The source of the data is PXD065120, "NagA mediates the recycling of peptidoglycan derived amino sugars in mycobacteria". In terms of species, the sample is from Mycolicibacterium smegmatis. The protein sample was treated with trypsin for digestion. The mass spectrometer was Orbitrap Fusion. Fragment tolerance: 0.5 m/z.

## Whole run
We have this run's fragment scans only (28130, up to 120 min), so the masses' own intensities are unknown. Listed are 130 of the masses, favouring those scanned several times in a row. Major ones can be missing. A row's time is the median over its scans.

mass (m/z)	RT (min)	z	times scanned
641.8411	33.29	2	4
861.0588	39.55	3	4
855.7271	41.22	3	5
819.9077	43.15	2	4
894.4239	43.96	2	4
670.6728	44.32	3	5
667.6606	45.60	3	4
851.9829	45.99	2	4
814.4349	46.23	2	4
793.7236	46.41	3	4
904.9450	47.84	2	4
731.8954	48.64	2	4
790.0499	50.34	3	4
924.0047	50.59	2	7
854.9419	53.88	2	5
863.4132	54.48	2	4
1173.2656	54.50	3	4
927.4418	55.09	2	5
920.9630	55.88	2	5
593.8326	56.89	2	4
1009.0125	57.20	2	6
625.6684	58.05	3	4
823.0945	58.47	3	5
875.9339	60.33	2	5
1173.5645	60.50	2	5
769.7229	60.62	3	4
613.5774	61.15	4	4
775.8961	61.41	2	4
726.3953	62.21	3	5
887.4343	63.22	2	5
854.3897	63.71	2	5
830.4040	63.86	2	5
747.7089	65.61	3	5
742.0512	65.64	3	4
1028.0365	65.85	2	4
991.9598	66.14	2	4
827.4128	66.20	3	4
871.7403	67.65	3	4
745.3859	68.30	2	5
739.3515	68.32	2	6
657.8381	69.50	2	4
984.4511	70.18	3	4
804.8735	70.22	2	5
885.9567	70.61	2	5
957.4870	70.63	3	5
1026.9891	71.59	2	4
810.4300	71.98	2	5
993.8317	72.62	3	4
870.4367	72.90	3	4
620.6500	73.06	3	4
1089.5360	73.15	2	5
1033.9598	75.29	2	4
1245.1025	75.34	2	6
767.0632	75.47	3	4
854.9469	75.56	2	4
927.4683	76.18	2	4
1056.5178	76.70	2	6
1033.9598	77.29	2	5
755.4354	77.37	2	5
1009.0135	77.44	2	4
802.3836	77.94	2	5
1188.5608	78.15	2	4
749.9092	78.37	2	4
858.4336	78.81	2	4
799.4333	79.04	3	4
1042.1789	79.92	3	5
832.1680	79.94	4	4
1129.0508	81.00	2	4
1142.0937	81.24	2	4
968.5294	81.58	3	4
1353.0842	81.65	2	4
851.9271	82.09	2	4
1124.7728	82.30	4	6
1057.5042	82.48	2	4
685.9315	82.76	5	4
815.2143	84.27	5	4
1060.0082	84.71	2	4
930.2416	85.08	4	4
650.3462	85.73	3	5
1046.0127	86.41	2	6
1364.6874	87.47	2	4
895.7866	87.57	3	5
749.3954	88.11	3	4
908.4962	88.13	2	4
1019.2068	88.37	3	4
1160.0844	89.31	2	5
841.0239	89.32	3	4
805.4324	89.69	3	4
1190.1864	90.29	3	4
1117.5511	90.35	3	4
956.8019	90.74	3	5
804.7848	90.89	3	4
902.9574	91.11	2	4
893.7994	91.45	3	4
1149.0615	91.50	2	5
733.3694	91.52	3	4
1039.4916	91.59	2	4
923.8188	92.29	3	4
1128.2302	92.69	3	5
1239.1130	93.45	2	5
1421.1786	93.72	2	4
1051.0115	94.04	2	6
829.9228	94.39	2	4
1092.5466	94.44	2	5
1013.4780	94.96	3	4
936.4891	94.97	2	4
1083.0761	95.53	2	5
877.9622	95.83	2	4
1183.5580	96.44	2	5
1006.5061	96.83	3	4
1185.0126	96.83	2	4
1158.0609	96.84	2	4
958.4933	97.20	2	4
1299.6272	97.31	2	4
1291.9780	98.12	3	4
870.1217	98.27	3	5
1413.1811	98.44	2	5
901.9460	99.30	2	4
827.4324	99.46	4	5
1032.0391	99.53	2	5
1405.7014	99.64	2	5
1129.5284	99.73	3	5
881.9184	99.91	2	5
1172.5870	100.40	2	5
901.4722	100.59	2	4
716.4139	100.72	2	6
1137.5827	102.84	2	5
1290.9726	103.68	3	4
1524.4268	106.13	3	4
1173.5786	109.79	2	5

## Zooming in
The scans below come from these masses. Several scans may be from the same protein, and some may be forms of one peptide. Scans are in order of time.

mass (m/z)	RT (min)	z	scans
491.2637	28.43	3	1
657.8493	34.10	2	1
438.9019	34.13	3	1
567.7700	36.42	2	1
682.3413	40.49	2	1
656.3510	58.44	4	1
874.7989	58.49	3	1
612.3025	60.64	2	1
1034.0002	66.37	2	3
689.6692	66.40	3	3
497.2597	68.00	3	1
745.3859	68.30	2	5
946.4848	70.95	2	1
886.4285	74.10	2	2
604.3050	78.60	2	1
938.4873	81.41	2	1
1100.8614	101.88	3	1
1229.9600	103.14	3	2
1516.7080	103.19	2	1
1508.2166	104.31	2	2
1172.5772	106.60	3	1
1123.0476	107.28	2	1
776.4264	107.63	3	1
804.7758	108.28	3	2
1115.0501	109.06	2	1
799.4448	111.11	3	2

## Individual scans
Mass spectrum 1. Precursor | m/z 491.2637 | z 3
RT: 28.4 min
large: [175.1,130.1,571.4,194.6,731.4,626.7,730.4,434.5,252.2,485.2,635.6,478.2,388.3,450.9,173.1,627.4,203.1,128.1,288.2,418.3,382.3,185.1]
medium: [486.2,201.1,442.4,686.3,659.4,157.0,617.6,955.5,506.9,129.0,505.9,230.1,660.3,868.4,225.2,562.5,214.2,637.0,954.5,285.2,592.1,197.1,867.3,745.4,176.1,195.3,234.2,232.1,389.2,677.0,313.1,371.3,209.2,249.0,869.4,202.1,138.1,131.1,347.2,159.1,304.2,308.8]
Top hit: TTQIQHFIN(+0.98)GRR
Conf.: 98%
From: methylmalonate-semialdehyde dehydrogenase (CoA acylating) (mmsA, I7F8Q0)
Fragment ions:
175.1,y1
571.4,y9++ or b10++
194.6,y3++
252.2,y4++
635.6,y10++
388.3,y3
450.9,y7++
203.1,b2
382.3,y6++
185.1,b2-H2O
686.3,y11++
313.1,b3-H2O or y2-H2O
371.3,y3-NH3
308.8,y5++

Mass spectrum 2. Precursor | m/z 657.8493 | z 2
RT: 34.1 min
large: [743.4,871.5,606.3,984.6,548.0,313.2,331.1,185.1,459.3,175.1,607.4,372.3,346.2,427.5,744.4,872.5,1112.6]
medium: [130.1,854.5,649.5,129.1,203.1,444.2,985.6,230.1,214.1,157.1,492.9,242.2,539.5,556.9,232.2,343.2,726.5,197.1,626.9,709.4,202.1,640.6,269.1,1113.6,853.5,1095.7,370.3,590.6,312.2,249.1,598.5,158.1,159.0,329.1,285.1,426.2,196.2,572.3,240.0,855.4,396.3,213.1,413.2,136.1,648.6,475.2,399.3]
Against scan 1, the neutral mass is about 157.09 Da lighter. Shared peaks include that scan's b2. Moved by the same mass, divided by the ion's charge: scan 1's y7++ to 372.3 (y6++ here), y10++ to 556.9 (y9++ here).
Top hit: TTQIQHFINGR
Conf.: 99%
From: methylmalonate-semialdehyde dehydrogenase (CoA acylating) (mmsA, I7F8Q0)
Fragment ions:
743.4,y6
871.5,y7
606.3,y5
984.6,y8
313.2,b3-H2O
331.1,b3
185.1,b2-H2O
459.3,y4
175.1,a2 or y1
607.4,y5 isotope
372.3,y6++
346.2,y3
744.4,y6 isotope
872.5,y7 isotope
1112.6,y9
854.5,y7-NH3
203.1,b2
444.2,b4
985.6,y8 isotope
214.1,y2-H2O
157.1,y1-H2O
492.9,y8++
556.9,y9++
232.2,y2
726.5,y6-NH3
709.4,b6
1113.6,y9 isotope
853.5,y7-H2O
1095.7,y9-NH3
329.1,y3-NH3
426.2,b4-H2O
572.3,b5
855.4,y7-NH3 isotope

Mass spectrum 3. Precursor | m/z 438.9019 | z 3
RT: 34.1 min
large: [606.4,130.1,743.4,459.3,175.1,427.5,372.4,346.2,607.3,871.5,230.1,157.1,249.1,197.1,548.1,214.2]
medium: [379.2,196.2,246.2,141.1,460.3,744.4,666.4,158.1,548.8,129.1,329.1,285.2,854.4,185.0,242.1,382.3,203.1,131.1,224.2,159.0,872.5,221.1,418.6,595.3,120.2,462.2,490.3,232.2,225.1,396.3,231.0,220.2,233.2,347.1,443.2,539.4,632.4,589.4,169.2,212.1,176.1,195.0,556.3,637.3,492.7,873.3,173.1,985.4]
Same neutral mass as scan 2, in a different charge state and at about the same time. Shared peaks include that scan's y2, y3, y4, y5, y6, y6++, y7 and y8++.
Top hit: TTQIQHFINGR
Conf.: 99%
From: methylmalonate-semialdehyde dehydrogenase (CoA acylating) (mmsA, I7F8Q0)
Fragment ions:
606.4,y5
743.4,y6
459.3,y4
175.1,y1
372.4,y6++
346.2,y3
871.5,y7
214.2,y2-H2O
460.3,y4 isotope
744.4,y6 isotope
329.1,y8+++ or y3-NH3
854.4,y7-NH3
203.1,b2
872.5,y7 isotope
120.2,imm F
232.2,y2
589.4,y5-NH3
492.7,y8++

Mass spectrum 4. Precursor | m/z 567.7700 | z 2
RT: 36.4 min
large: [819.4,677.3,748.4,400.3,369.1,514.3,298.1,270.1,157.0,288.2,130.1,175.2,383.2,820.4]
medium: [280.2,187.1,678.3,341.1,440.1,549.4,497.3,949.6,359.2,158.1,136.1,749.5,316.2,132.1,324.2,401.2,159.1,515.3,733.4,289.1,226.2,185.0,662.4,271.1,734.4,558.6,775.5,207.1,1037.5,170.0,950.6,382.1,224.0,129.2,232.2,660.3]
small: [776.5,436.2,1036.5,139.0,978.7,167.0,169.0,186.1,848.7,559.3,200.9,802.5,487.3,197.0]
Top hit: EWAAYNPQR
Conf.: 99%
From: methylmalonate-semialdehyde dehydrogenase (CoA acylating) (mmsA, I7F8Q0)
Fragment ions:
819.4,y7
677.3,y5
748.4,y6
400.3,y3
369.1,b3-H2O
514.3,y4
298.1,b2-H2O
288.2,a2
175.2,y1
383.2,y3-NH3
820.4,y7 isotope
678.3,y5 isotope
440.1,b4-H2O
497.3,y4-NH3
359.2,a3
136.1,imm Y
749.5,y6 isotope
316.2,b2
401.2,y3 isotope
159.1,imm W
515.3,y4 isotope
660.3,y5-NH3
802.5,y7-NH3

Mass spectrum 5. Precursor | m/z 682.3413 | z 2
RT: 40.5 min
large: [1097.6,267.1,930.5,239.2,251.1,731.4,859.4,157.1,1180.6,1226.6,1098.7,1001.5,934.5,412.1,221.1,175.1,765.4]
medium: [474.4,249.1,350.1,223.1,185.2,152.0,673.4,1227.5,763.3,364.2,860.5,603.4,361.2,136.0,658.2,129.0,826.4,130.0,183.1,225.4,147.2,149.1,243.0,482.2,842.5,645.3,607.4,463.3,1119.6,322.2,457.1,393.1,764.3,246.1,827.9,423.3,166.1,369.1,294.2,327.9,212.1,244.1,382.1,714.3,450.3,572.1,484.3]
Top hit: HEYGNGVAIFTR
Conf.: 99%
From: methylmalonate-semialdehyde dehydrogenase (CoA acylating) (mmsA, I7F8Q0)
Fragment ions:
1097.6,y10
267.1,b2
239.2,a2
157.1,y1-H2O
1226.6,y11
1098.7,y10 isotope
934.5,y9
412.1,b3-H2O
175.1,y1
249.1,b2-H2O
673.4,precursor-H2O++
1227.5,y11 isotope
136.0,imm Y
658.2,b6
607.4,y5
423.3,y3
382.1,y7++

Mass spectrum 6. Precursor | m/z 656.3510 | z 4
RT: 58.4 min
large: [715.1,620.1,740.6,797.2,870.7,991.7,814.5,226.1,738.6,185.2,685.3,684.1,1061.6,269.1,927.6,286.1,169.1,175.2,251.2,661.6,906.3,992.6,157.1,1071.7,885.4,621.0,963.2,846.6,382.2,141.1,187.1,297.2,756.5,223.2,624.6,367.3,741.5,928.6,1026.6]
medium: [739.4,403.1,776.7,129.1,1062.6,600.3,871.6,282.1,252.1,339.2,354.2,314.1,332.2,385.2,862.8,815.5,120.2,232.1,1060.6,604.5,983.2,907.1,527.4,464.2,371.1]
Top hit: AGPALAC(+57.02)GNAFILKPSERDPSVPVR
Conf.: 99%
From: methylmalonate-semialdehyde dehydrogenase (CoA acylating) (mmsA, I7F8Q0)
Fragment ions:
715.1,y19+++
620.1,b13-H2O++ or y11++
740.6,y13++
797.2,y14++
870.7,y15++
991.7,y18++
226.1,b3
738.6,y20+++
684.1,y12++
927.6,b18++
175.2,y1
661.6,y18+++
906.3,y16++
157.1,y1-H2O
1071.7,y19++
963.2,y17++
297.2,b4
129.1,b2
354.2,y3-NH3
385.2,y7++
120.2,imm F
604.5,y16+++
371.1,y3

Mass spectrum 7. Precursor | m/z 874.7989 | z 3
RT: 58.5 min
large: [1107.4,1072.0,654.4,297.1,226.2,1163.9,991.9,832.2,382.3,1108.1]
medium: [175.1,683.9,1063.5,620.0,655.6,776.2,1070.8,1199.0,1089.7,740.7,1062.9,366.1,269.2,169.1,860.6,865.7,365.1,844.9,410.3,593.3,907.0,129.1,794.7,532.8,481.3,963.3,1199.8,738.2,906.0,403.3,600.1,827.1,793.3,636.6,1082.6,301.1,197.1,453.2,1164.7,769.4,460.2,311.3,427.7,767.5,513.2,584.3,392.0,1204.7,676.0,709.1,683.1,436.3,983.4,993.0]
Same neutral mass as scan 6, at another charge and at about the same time. Shared peaks include scan 6's b3, b4, y1, y13++, y16++, y17++, y18++ and y19++.
Top hit: AGPALAC(+57.02)GNAFILKPSERDPSVPVR
Conf.: 99%
From: methylmalonate-semialdehyde dehydrogenase (CoA acylating) (mmsA, I7F8Q0)
Fragment ions:
1107.4,y20++
1072.0,y19++
654.4,y6
297.1,b4
226.2,b3
1163.9,y21++
991.9,y18++
832.2,y23+++
382.3,a5
175.1,y1
683.9,y12++ or b14-H2O++
620.0,y11++ or b13-H2O++
776.2,b16-H2O++ or y21+++
1199.0,y22++
740.7,y13++
269.2,a4
410.3,b5
129.1,b2
481.3,b6
963.3,y17++
906.0,y16++
769.4,y7

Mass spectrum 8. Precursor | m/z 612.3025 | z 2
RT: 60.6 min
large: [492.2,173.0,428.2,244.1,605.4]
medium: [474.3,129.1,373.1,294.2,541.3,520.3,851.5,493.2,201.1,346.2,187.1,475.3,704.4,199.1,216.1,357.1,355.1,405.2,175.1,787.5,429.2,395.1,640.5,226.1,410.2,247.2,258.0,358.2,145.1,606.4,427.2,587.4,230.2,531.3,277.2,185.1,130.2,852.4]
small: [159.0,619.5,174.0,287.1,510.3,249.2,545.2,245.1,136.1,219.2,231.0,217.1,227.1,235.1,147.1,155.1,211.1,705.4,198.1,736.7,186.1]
Top hit: DGAEFVIPTM(+15.99)K
Conf.: 99%
From: methylmalonate-semialdehyde dehydrogenase (CoA acylating) (mmsA, I7F8Q0)
Fragment ions:
492.2,y4
173.0,b2
244.1,b3
605.4,y5
474.3,y4-H2O
129.1,y1-H2O
373.1,b4
294.2,y2
520.3,b5
851.5,y7
493.2,y4 isotope
704.4,y6
216.1,a3
355.1,b4-H2O
395.1,y3
226.1,b3-H2O
145.1,a2
606.4,y5 isotope
277.2,y2-NH3
852.4,y7 isotope
147.1,y1
155.1,b2-H2O
705.4,y6 isotope

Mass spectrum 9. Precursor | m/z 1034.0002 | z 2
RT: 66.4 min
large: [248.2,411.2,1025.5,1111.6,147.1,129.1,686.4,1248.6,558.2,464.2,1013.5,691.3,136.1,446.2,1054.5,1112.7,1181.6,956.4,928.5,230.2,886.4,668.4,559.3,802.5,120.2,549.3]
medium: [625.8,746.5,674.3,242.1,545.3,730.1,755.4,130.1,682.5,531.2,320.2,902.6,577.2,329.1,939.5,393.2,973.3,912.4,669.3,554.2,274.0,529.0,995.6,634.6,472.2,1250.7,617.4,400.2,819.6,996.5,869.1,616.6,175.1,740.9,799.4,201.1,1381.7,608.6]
Top hit: SGFGDLNQHGPASIQFYTK
Conf.: 99%
From: methylmalonate-semialdehyde dehydrogenase (CoA acylating) (mmsA, I7F8Q0)
Fragment ions:
248.2,y2
411.2,y3
1111.6,y10
147.1,y1
129.1,y1-H2O
686.4,y5
1248.6,y11
558.2,y4
464.2,b5
1013.5,b10
691.3,b7
136.1,imm Y
446.2,b5-H2O
1054.5,y9
1112.7,y10 isotope
1181.6,b12
956.4,b9
230.2,y2-H2O
886.4,y7
668.4,y5-H2O
802.5,y14++ or b8-NH3
120.2,imm F
549.3,a6
674.3,b7-NH3
755.4,b15++
577.2,b6
939.5,y8-H2O
393.2,y3-H2O
274.0,b3-H2O
799.4,y6
1381.7,b14

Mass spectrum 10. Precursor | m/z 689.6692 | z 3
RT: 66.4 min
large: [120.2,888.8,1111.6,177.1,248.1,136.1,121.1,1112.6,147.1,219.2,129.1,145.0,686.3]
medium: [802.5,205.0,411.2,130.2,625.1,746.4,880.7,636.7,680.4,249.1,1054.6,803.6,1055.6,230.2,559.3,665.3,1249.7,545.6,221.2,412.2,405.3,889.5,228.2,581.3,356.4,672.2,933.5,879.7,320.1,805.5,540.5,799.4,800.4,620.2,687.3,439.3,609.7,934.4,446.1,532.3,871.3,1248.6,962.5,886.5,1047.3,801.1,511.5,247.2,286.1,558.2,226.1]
Same neutral mass as scan 9, at another charge and at about the same time. The peaks in common include that scan's y3, y4, y5, y6, y7, y9, y10 and y11.
Top hit: SGFGDLNQHGPASIQFYTK
Conf.: 99%
From: methylmalonate-semialdehyde dehydrogenase (CoA acylating) (mmsA, I7F8Q0)
Fragment ions:
120.2,imm F
888.8,y16++
1111.6,y10
248.1,y2
136.1,imm Y
1112.6,y10 isotope
147.1,y1
145.0,b2
686.3,y5
802.5,y14++
411.2,y3
625.1,y11++
746.4,y13++ or b15-H2O++
1054.6,y9
559.3,b6-H2O
799.4,y6
687.3,y5 isotope
1248.6,y11
962.5,y17++
886.5,y7
558.2,y4

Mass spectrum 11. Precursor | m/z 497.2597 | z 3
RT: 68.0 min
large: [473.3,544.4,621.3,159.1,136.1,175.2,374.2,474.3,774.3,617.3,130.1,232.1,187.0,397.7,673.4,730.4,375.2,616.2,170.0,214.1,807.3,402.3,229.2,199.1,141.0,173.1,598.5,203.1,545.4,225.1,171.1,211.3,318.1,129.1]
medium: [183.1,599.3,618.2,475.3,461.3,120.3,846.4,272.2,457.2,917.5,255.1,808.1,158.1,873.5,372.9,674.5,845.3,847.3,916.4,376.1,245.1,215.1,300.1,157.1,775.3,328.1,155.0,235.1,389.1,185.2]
Top hit: ADYGPLVTEAALNR
Conf.: 99%
From: methylmalonate-semialdehyde dehydrogenase (CoA acylating) (mmsA, I7F8Q0)
Fragment ions:
473.3,y4
544.4,y5
159.1,a2
136.1,imm Y
175.2,y1
774.3,y7
617.3,b6
187.0,b2
673.4,y6
402.3,y3
545.4,y5 isotope
618.2,b6 isotope
158.1,y1-NH3
873.5,y8
674.5,y6 isotope
157.1,y1-H2O
775.3,y7 isotope
389.1,b4-H2O

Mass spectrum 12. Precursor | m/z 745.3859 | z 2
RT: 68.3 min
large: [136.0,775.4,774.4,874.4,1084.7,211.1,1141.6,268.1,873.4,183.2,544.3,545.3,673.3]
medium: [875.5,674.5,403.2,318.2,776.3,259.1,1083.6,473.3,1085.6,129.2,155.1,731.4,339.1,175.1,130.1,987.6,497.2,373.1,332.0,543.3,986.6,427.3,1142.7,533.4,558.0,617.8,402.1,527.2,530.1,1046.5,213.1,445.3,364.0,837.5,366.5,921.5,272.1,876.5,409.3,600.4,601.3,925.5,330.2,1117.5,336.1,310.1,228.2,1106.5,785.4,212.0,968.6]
Same neutral mass as scan 11, at another charge and at about the same time. Recurring here: that scan's y1, y3, y4, y5, y6, y7 and y8.
Top hit: ADYGPLVTEAALNR
Conf.: 99%
From: methylmalonate-semialdehyde dehydrogenase (CoA acylating) (mmsA, I7F8Q0)
Fragment ions:
136.0,imm Y
774.4,y7
873.4,y8
544.3,y5
673.3,y6
1083.6,y10
473.3,y4
175.1,y1
332.0,b3-H2O
986.6,y9
402.1,y3
272.1,y2-NH3
968.6,y9-H2O

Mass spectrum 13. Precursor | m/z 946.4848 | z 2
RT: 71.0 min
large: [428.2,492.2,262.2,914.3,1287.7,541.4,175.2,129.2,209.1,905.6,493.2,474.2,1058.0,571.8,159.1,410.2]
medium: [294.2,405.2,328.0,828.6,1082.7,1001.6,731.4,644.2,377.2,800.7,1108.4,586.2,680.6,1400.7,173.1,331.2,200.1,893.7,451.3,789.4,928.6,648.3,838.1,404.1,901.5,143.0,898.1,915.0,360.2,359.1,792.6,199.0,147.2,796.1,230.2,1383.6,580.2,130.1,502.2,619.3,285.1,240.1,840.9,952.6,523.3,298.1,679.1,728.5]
Relative to scan 8, the neutral mass is about 668.36 Da heavier. The peaks in common include that scan's y1, y2 and y4.
Top hit: WPSGIKDGAEFVIPTM(+15.99)K
Conf.: 90%
From: methylmalonate-semialdehyde dehydrogenase (CoA acylating) (mmsA, I7F8Q0)
Fragment ions:
428.2,b4
492.2,y4
1287.7,b12
541.4,b5
129.2,y1-H2O
493.2,y4 isotope
410.2,b4-H2O
294.2,y2
1400.7,b13
147.2,y1
523.3,b5-H2O

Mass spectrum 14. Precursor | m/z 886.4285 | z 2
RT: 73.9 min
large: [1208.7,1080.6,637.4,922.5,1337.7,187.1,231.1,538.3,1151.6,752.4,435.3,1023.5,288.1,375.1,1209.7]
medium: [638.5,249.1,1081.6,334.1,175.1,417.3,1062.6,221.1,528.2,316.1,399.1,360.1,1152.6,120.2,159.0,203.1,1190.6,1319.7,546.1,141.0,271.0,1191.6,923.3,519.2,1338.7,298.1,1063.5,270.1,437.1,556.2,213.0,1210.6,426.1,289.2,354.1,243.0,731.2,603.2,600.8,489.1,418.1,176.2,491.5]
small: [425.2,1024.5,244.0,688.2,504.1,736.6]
Top hit: GEFTEGAGTGIDVYSIR
Conf.: 99%
From: methylmalonate-semialdehyde dehydrogenase (CoA acylating) (mmsA, I7F8Q0)
Fragment ions:
1208.7,y12
1080.6,y10
637.4,y5
922.5,y8
1337.7,y13
187.1,b2
538.3,y4
1151.6,y11
752.4,y6
435.3,b4
1023.5,y9
288.1,y2
375.1,y3
1209.7,y12 isotope
638.5,y5 isotope
1081.6,y10 isotope
334.1,b3
175.1,y1
417.3,b4-H2O
1062.6,y10-H2O
316.1,b3-H2O
1152.6,y11 isotope
120.2,imm F
159.0,a2
1190.6,y12-H2O
1319.7,y13-H2O
546.1,b5-H2O
923.3,y8 isotope
1338.7,y13 isotope
270.1,y2-H2O
731.2,b8-H2O
603.2,b6-H2O
418.1,b4-H2O isotope
1024.5,y9 isotope

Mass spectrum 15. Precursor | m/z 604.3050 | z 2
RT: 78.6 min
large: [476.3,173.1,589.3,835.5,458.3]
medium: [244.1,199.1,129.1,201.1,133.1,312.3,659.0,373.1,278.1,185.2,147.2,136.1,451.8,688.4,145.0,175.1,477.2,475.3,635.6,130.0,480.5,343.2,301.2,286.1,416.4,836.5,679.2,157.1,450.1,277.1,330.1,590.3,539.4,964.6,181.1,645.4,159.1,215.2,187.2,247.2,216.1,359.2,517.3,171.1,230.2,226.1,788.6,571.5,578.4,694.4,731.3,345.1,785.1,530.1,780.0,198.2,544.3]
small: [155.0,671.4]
Against scan 8, this peptide measures about 16.00 Da lighter. The peaks in common include that scan's b2, b3, b4 and y1. Shifted by that mass: that scan's y2 to 278.1, y4 to 476.3, y5 to 589.3, y6 to 688.4, y7 to 835.5.
Top hit: DGAEFVIPTMK
Conf.: 99%
From: methylmalonate-semialdehyde dehydrogenase (CoA acylating) (mmsA, I7F8Q0)
Fragment ions:
476.3,y4
173.1,b2
589.3,y5
835.5,y7
458.3,y4-H2O
244.1,b3
129.1,y1-H2O
373.1,b4
278.1,y2
147.2,y1
688.4,y6
145.0,a2
477.2,y4 isotope
836.5,y7 isotope
590.3,y5 isotope
964.6,y8
226.1,b3-H2O
345.1,a4
155.0,b2-H2O
671.4,y6-NH3

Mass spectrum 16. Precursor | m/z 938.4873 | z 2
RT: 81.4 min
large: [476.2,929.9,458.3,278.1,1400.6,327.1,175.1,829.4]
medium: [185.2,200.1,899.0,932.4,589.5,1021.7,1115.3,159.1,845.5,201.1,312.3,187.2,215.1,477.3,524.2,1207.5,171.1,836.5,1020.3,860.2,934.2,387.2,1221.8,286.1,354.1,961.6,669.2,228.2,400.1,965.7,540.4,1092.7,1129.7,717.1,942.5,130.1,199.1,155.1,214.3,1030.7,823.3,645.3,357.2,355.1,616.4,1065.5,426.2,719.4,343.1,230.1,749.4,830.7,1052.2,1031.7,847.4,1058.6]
Compared with scan 13, the neutral mass is about 15.99 Da lighter. Shared peaks include that scan's b13. Moved by the same mass: that scan's y2 to 278.1, y4 to 476.2.
Top hit: WPSGIKDGAEFVIPTMK
Conf.: 90%
From: methylmalonate-semialdehyde dehydrogenase (CoA acylating) (mmsA, I7F8Q0)
Fragment ions:
476.2,y4
929.9,precursor-H2O++
458.3,y4-H2O
278.1,y2
1400.6,b13
589.5,y5
845.5,y16++
477.3,y4 isotope
1207.5,y11
669.2,b6
400.1,a4
1092.7,y10
130.1,y1-NH3
823.3,b8-H2O
343.1,a3

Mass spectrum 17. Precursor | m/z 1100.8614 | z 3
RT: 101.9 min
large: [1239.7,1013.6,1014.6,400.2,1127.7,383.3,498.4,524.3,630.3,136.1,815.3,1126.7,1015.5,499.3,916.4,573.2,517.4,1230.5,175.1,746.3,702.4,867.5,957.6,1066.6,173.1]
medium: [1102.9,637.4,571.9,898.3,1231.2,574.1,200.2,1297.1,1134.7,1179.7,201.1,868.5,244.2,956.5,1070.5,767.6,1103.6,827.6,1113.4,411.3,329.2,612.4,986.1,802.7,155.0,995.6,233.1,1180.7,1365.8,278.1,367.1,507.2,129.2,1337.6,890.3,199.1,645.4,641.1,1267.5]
Top hit: ERATDELTFDDQSLEGGYFIGPTLFDHVK
Conf.: 90%
From: methylmalonate-semialdehyde dehydrogenase (CoA acylating) (mmsA, I7F8Q0)
Fragment ions:
1013.6,y9
383.3,y3
498.4,y4
136.1,imm Y
815.3,b7
1126.7,y10
916.4,b8
573.2,b5
702.4,b6
637.4,y11++
956.5,y8
329.2,a3
995.6,y9-H2O or y18-H2O++
129.2,y1-H2O
645.4,y5

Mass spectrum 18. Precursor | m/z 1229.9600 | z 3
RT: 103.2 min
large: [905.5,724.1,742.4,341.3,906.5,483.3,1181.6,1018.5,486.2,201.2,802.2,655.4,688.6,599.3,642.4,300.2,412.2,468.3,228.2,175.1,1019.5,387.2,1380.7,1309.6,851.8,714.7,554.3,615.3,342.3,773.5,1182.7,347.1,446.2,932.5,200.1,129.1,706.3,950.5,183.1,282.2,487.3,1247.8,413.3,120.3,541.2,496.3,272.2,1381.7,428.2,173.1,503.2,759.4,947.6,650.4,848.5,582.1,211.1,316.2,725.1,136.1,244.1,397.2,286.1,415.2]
Top hit: EAVDAILTHPTVQAVGFVGSSDIAQYIYSTAAAHGK
Conf.: 99%
From: methylmalonate-semialdehyde dehydrogenase (CoA acylating) (mmsA, I7F8Q0)
Fragment ions:
905.5,y9
724.1,b14++
742.4,y8
341.3,y3
906.5,y9 isotope
483.3,y5
1181.6,y11
1018.5,y10
486.2,b5
201.2,b2
802.2,b16++
655.4,y7
688.6,b13++
599.3,b6
300.2,b3
412.2,y4
1019.5,y10 isotope
1380.7,y13
1309.6,y12
554.3,y6
773.5,b15++
1182.7,y11 isotope
932.5,b9-H2O
129.1,y1-H2O
950.5,b9
183.1,b2-H2O
282.2,b3-H2O
1247.8,b12
120.3,imm F
272.2,a3
1381.7,y13 isotope
173.1,a2
848.5,y16++
136.1,imm Y
397.2,b4-H2O
415.2,b4

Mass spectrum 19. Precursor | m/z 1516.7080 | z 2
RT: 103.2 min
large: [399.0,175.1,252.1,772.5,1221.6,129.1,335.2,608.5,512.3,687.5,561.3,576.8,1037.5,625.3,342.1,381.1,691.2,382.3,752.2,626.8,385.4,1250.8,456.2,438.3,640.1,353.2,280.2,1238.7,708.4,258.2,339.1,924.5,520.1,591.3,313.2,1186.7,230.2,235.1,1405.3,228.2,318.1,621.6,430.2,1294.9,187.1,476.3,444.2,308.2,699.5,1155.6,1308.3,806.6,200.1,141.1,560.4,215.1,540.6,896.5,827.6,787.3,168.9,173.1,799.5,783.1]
Top hit: NHM(+15.99)IIM(+15.99)PDADLDQAVDALIGAGYGSAGER
Conf.: 90%
From: methylmalonate-semialdehyde dehydrogenase (CoA acylating) (mmsA, I7F8Q0)
Fragment ions:
399.0,b3
175.1,y1
252.1,b2
772.5,b6
1221.6,y13
512.3,b4
1037.5,y11
625.3,b5
381.1,b3-H2O
924.5,y10
235.1,b2-NH3
799.5,b14++

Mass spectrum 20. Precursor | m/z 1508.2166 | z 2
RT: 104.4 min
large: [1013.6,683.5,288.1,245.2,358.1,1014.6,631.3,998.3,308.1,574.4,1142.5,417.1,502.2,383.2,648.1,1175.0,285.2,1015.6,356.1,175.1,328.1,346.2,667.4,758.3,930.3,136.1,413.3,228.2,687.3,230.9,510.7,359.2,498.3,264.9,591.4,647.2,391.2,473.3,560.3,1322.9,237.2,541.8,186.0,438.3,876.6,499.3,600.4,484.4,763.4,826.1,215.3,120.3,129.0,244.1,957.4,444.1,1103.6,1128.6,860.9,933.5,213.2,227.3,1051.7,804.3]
Relative to scan 17, the neutral mass is about 285.14 Da lighter. Recurring here: scan 17's y3, y4 and y9. Moved by the same mass: scan 17's b5 to 288.1 (b3 here), b6 to 417.1 (b4 here), b8 to 631.3 (b6 here).
Top hit: ATDELTFDDQSLEGGYFIGPTLFDHVK
Conf.: 90%
From: methylmalonate-semialdehyde dehydrogenase (CoA acylating) (mmsA, I7F8Q0)
Fragment ions:
1013.6,y9
288.1,b3
1014.6,y9 isotope
631.3,b6
417.1,b4
502.2,a5
383.2,y3
758.3,y6
136.1,imm Y
228.2,y2-H2O
498.3,y4
120.3,imm F
129.0,y1-H2O

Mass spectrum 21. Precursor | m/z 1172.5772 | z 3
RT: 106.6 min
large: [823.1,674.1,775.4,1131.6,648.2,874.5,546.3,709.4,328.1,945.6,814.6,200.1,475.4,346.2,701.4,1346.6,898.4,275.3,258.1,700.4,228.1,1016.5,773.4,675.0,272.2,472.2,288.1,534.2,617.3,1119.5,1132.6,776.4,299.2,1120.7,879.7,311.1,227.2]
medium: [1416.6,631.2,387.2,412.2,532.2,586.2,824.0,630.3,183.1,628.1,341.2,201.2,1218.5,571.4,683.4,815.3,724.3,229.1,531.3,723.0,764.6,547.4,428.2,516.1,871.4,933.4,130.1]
Top hit: TADVM(+15.99)NPSTGEVQAQVLLASAADVDAAVTGAAEAQK
Conf.: 99%
From: methylmalonate-semialdehyde dehydrogenase (CoA acylating) (mmsA, I7F8Q0)
Fragment ions:
823.1,b16++ or y18++
775.4,y8
1131.6,y12
648.2,b6
874.5,y9
546.3,y5
328.1,y3-H2O
945.6,y10
814.6,y18-H2O++
475.4,y4
346.2,y3
1346.6,b13
275.3,y2
1016.5,y11
288.1,b3
534.2,b5
617.3,y6
1119.5,b11
1132.6,y12 isotope
776.4,y8 isotope
1416.6,y15
631.2,b6-NH3
387.2,b4
630.3,b6-H2O
1218.5,b12
547.4,y5 isotope
516.1,b5-H2O
933.4,b9
130.1,y1-NH3

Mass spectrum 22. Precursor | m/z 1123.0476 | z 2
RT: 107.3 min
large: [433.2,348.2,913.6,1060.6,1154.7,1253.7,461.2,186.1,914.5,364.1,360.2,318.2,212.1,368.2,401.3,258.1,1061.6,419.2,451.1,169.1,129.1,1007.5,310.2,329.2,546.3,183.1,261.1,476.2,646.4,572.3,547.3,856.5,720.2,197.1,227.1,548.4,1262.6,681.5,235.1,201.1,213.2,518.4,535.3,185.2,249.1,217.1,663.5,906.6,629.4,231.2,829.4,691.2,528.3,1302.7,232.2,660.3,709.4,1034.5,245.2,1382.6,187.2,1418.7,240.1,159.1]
Top hit: TDM(+15.99)SIYTDEIFGPVLC(+57.02)IVR
Conf.: 99%
From: methylmalonate-semialdehyde dehydrogenase (CoA acylating) (mmsA, I7F8Q0)
Fragment ions:
433.2,b4-H2O
913.6,y8
1060.6,y9
914.5,y8 isotope
364.1,b3
1061.6,y9 isotope
451.1,b4
546.3,b5-H2O
856.5,y7
217.1,b2
1302.7,y11
660.3,y5
709.4,b6-H2O or y12++

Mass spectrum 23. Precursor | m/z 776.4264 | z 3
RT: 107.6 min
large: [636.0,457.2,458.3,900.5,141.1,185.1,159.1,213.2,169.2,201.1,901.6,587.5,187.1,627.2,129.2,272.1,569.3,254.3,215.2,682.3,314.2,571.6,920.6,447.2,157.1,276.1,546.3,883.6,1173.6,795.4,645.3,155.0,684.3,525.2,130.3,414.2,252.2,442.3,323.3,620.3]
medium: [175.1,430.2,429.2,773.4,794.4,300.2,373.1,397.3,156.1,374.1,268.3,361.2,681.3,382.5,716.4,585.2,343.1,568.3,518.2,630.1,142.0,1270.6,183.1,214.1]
Top hit: LAELFIEAGLPPGVFQVVQGDK
Conf.: 90%
From: methylmalonate-semialdehyde dehydrogenase (CoA acylating) (mmsA, I7F8Q0)
Fragment ions:
636.0,y12++
185.1,b2
587.5,y11++
129.2,y1-H2O
314.2,b3
920.6,y8
447.2,y4
157.1,a2
546.3,y5
1173.6,y11
645.3,y6
323.3,y6++
430.2,y4-NH3
429.2,y4-H2O
773.4,y7
1270.6,y12

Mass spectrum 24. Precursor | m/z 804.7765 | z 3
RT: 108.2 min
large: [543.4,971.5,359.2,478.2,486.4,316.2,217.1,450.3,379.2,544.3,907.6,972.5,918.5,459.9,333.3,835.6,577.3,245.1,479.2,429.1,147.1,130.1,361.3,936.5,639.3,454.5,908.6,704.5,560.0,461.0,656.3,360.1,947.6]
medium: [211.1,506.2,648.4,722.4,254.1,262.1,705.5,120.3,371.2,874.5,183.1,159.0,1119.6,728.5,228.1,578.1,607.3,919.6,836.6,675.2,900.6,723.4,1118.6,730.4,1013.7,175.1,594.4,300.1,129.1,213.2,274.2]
Top hit: QPLGVVAGITPFNFPAM(+15.99)IPLWK
Conf.: 99%
From: methylmalonate-semialdehyde dehydrogenase (CoA acylating) (mmsA, I7F8Q0)
Fragment ions:
543.4,y4
971.5,y8
486.4,y8++
379.2,b4-NH3
544.3,y4 isotope
972.5,y8 isotope
918.5,b10-H2O
333.3,y2
835.6,b9
577.3,b6-NH3
147.1,y1
130.1,y1-NH3
936.5,b10
704.5,b8-H2O
560.0,y9++
656.3,y5
722.4,b8
120.3,imm F
874.5,y7 or y15++
159.0,imm W
919.6,b10-H2O isotope
836.6,b9 isotope
1118.6,y9
594.4,b6
129.1,y1-H2O

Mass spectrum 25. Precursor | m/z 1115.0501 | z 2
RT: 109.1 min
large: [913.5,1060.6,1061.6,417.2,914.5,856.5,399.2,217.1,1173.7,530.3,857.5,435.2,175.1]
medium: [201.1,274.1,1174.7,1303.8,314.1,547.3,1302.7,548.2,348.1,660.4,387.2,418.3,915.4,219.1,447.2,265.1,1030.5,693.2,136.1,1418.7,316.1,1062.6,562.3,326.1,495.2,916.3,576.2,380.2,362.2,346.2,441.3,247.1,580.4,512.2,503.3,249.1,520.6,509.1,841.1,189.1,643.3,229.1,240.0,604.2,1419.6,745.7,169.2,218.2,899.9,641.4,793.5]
Compared with scan 22, this peptide measures about 16.00 Da lighter. Shared peaks include that scan's b2, y5, y7, y8, y9 and y11. Shifted by that mass: scan 22's b3 to 348.1, b4 to 435.2.
Top hit: TDMSIYTDEIFGPVLC(+57.02)IVR
Conf.: 99%
From: methylmalonate-semialdehyde dehydrogenase (CoA acylating) (mmsA, I7F8Q0)
Fragment ions:
913.5,y8
1060.6,y9
1061.6,y9 isotope
417.2,b4-H2O
914.5,y8 isotope
856.5,y7
217.1,b2
1173.7,y10
530.3,b5-H2O or y4-NH3
857.5,y7 isotope
435.2,b4
175.1,y1
274.1,y2
1174.7,y10 isotope
547.3,y4
1302.7,y11
548.2,b5
348.1,b3
660.4,y5
387.2,y3
418.3,b4-H2O isotope
136.1,imm Y
189.1,a2

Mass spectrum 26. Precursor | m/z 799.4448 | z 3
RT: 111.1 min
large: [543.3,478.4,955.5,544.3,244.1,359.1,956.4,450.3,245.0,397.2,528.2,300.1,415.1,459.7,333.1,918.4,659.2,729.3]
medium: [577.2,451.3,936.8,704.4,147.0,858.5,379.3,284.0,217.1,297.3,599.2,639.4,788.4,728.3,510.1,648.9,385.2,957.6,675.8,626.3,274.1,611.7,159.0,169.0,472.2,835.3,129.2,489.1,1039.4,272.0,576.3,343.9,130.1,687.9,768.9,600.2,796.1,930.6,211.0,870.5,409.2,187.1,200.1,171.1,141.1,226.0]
Against scan 24, the neutral mass is about 16.00 Da lighter. Recurring here: scan 24's y1, y2 and y4. Shifted by that mass, divided by the ion's charge: scan 24's y8 to 955.5, y8++ to 478.4.
Top hit: QPLGVVAGITPFNFPAMIPLWK
Conf.: 90%
From: methylmalonate-semialdehyde dehydrogenase (CoA acylating) (mmsA, I7F8Q0)
Fragment ions:
543.3,y4
478.4,y8++
955.5,y8
544.3,y4 isotope
956.4,y8 isotope
333.1,y2
918.4,b18-H2O++ or b10-H2O
704.4,b8-H2O
147.0,y1
858.5,y7
159.0,imm W
576.3,b6-H2O
226.0,b2

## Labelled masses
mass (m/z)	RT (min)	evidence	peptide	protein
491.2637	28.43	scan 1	TTQIQHFIN(+0.98)GRR	mmsA
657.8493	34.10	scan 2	TTQIQHFINGR	mmsA
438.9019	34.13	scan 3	TTQIQHFINGR	mmsA
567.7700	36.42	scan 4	EWAAYNPQR	mmsA
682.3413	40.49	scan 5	HEYGNGVAIFTR	mmsA
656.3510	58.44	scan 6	AGPALAC(+57.02)GNAFILKPSERDPSVPVR	mmsA
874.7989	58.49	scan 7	AGPALAC(+57.02)GNAFILKPSERDPSVPVR	mmsA
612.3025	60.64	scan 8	DGAEFVIPTM(+15.99)K	mmsA
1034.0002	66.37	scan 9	SGFGDLNQHGPASIQFYTK	mmsA
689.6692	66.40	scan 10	SGFGDLNQHGPASIQFYTK	mmsA
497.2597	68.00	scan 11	ADYGPLVTEAALNR	mmsA
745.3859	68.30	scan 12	ADYGPLVTEAALNR	mmsA
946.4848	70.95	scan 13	WPSGIKDGAEFVIPTM(+15.99)K	mmsA
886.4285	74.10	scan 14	GEFTEGAGTGIDVYSIR	mmsA
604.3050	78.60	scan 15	DGAEFVIPTMK	mmsA
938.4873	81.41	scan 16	WPSGIKDGAEFVIPTMK	mmsA
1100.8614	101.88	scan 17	ERATDELTFDDQSLEGGYFIGPTLFDHVK	mmsA
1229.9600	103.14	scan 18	EAVDAILTHPTVQAVGFVGSSDIAQYIYSTAAAHGK	mmsA
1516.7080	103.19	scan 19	NHM(+15.99)IIM(+15.99)PDADLDQAVDALIGAGYGSAGER	mmsA
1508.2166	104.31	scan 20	ATDELTFDDQSLEGGYFIGPTLFDHVK	mmsA
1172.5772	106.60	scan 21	TADVM(+15.99)NPSTGEVQAQVLLASAADVDAAVTGAAEAQK	mmsA
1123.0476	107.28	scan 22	TDM(+15.99)SIYTDEIFGPVLC(+57.02)IVR	mmsA
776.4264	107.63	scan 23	LAELFIEAGLPPGVFQVVQGDK	mmsA
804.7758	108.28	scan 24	QPLGVVAGITPFNFPAM(+15.99)IPLWK	mmsA
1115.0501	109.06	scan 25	TDMSIYTDEIFGPVLC(+57.02)IVR	mmsA
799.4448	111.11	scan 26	QPLGVVAGITPFNFPAMIPLWK	mmsA

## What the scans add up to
- Scans 1, 2, 3, 4, 5, 6, 7, 8, 9, 10, 11, 12, 13, 14, 15, 16, 17, 18, 19, 20, 21, 22, 23, 24, 25 and 26: 18 peptides of methylmalonate-semialdehyde dehydrogenase (CoA acylating) (mmsA, I7F8Q0). These scans cover residues 2-13, 21-65, 122-243, 253-281, 320-333, 354-401, 415-426, 464-482 and 490-506 of its 506 residues.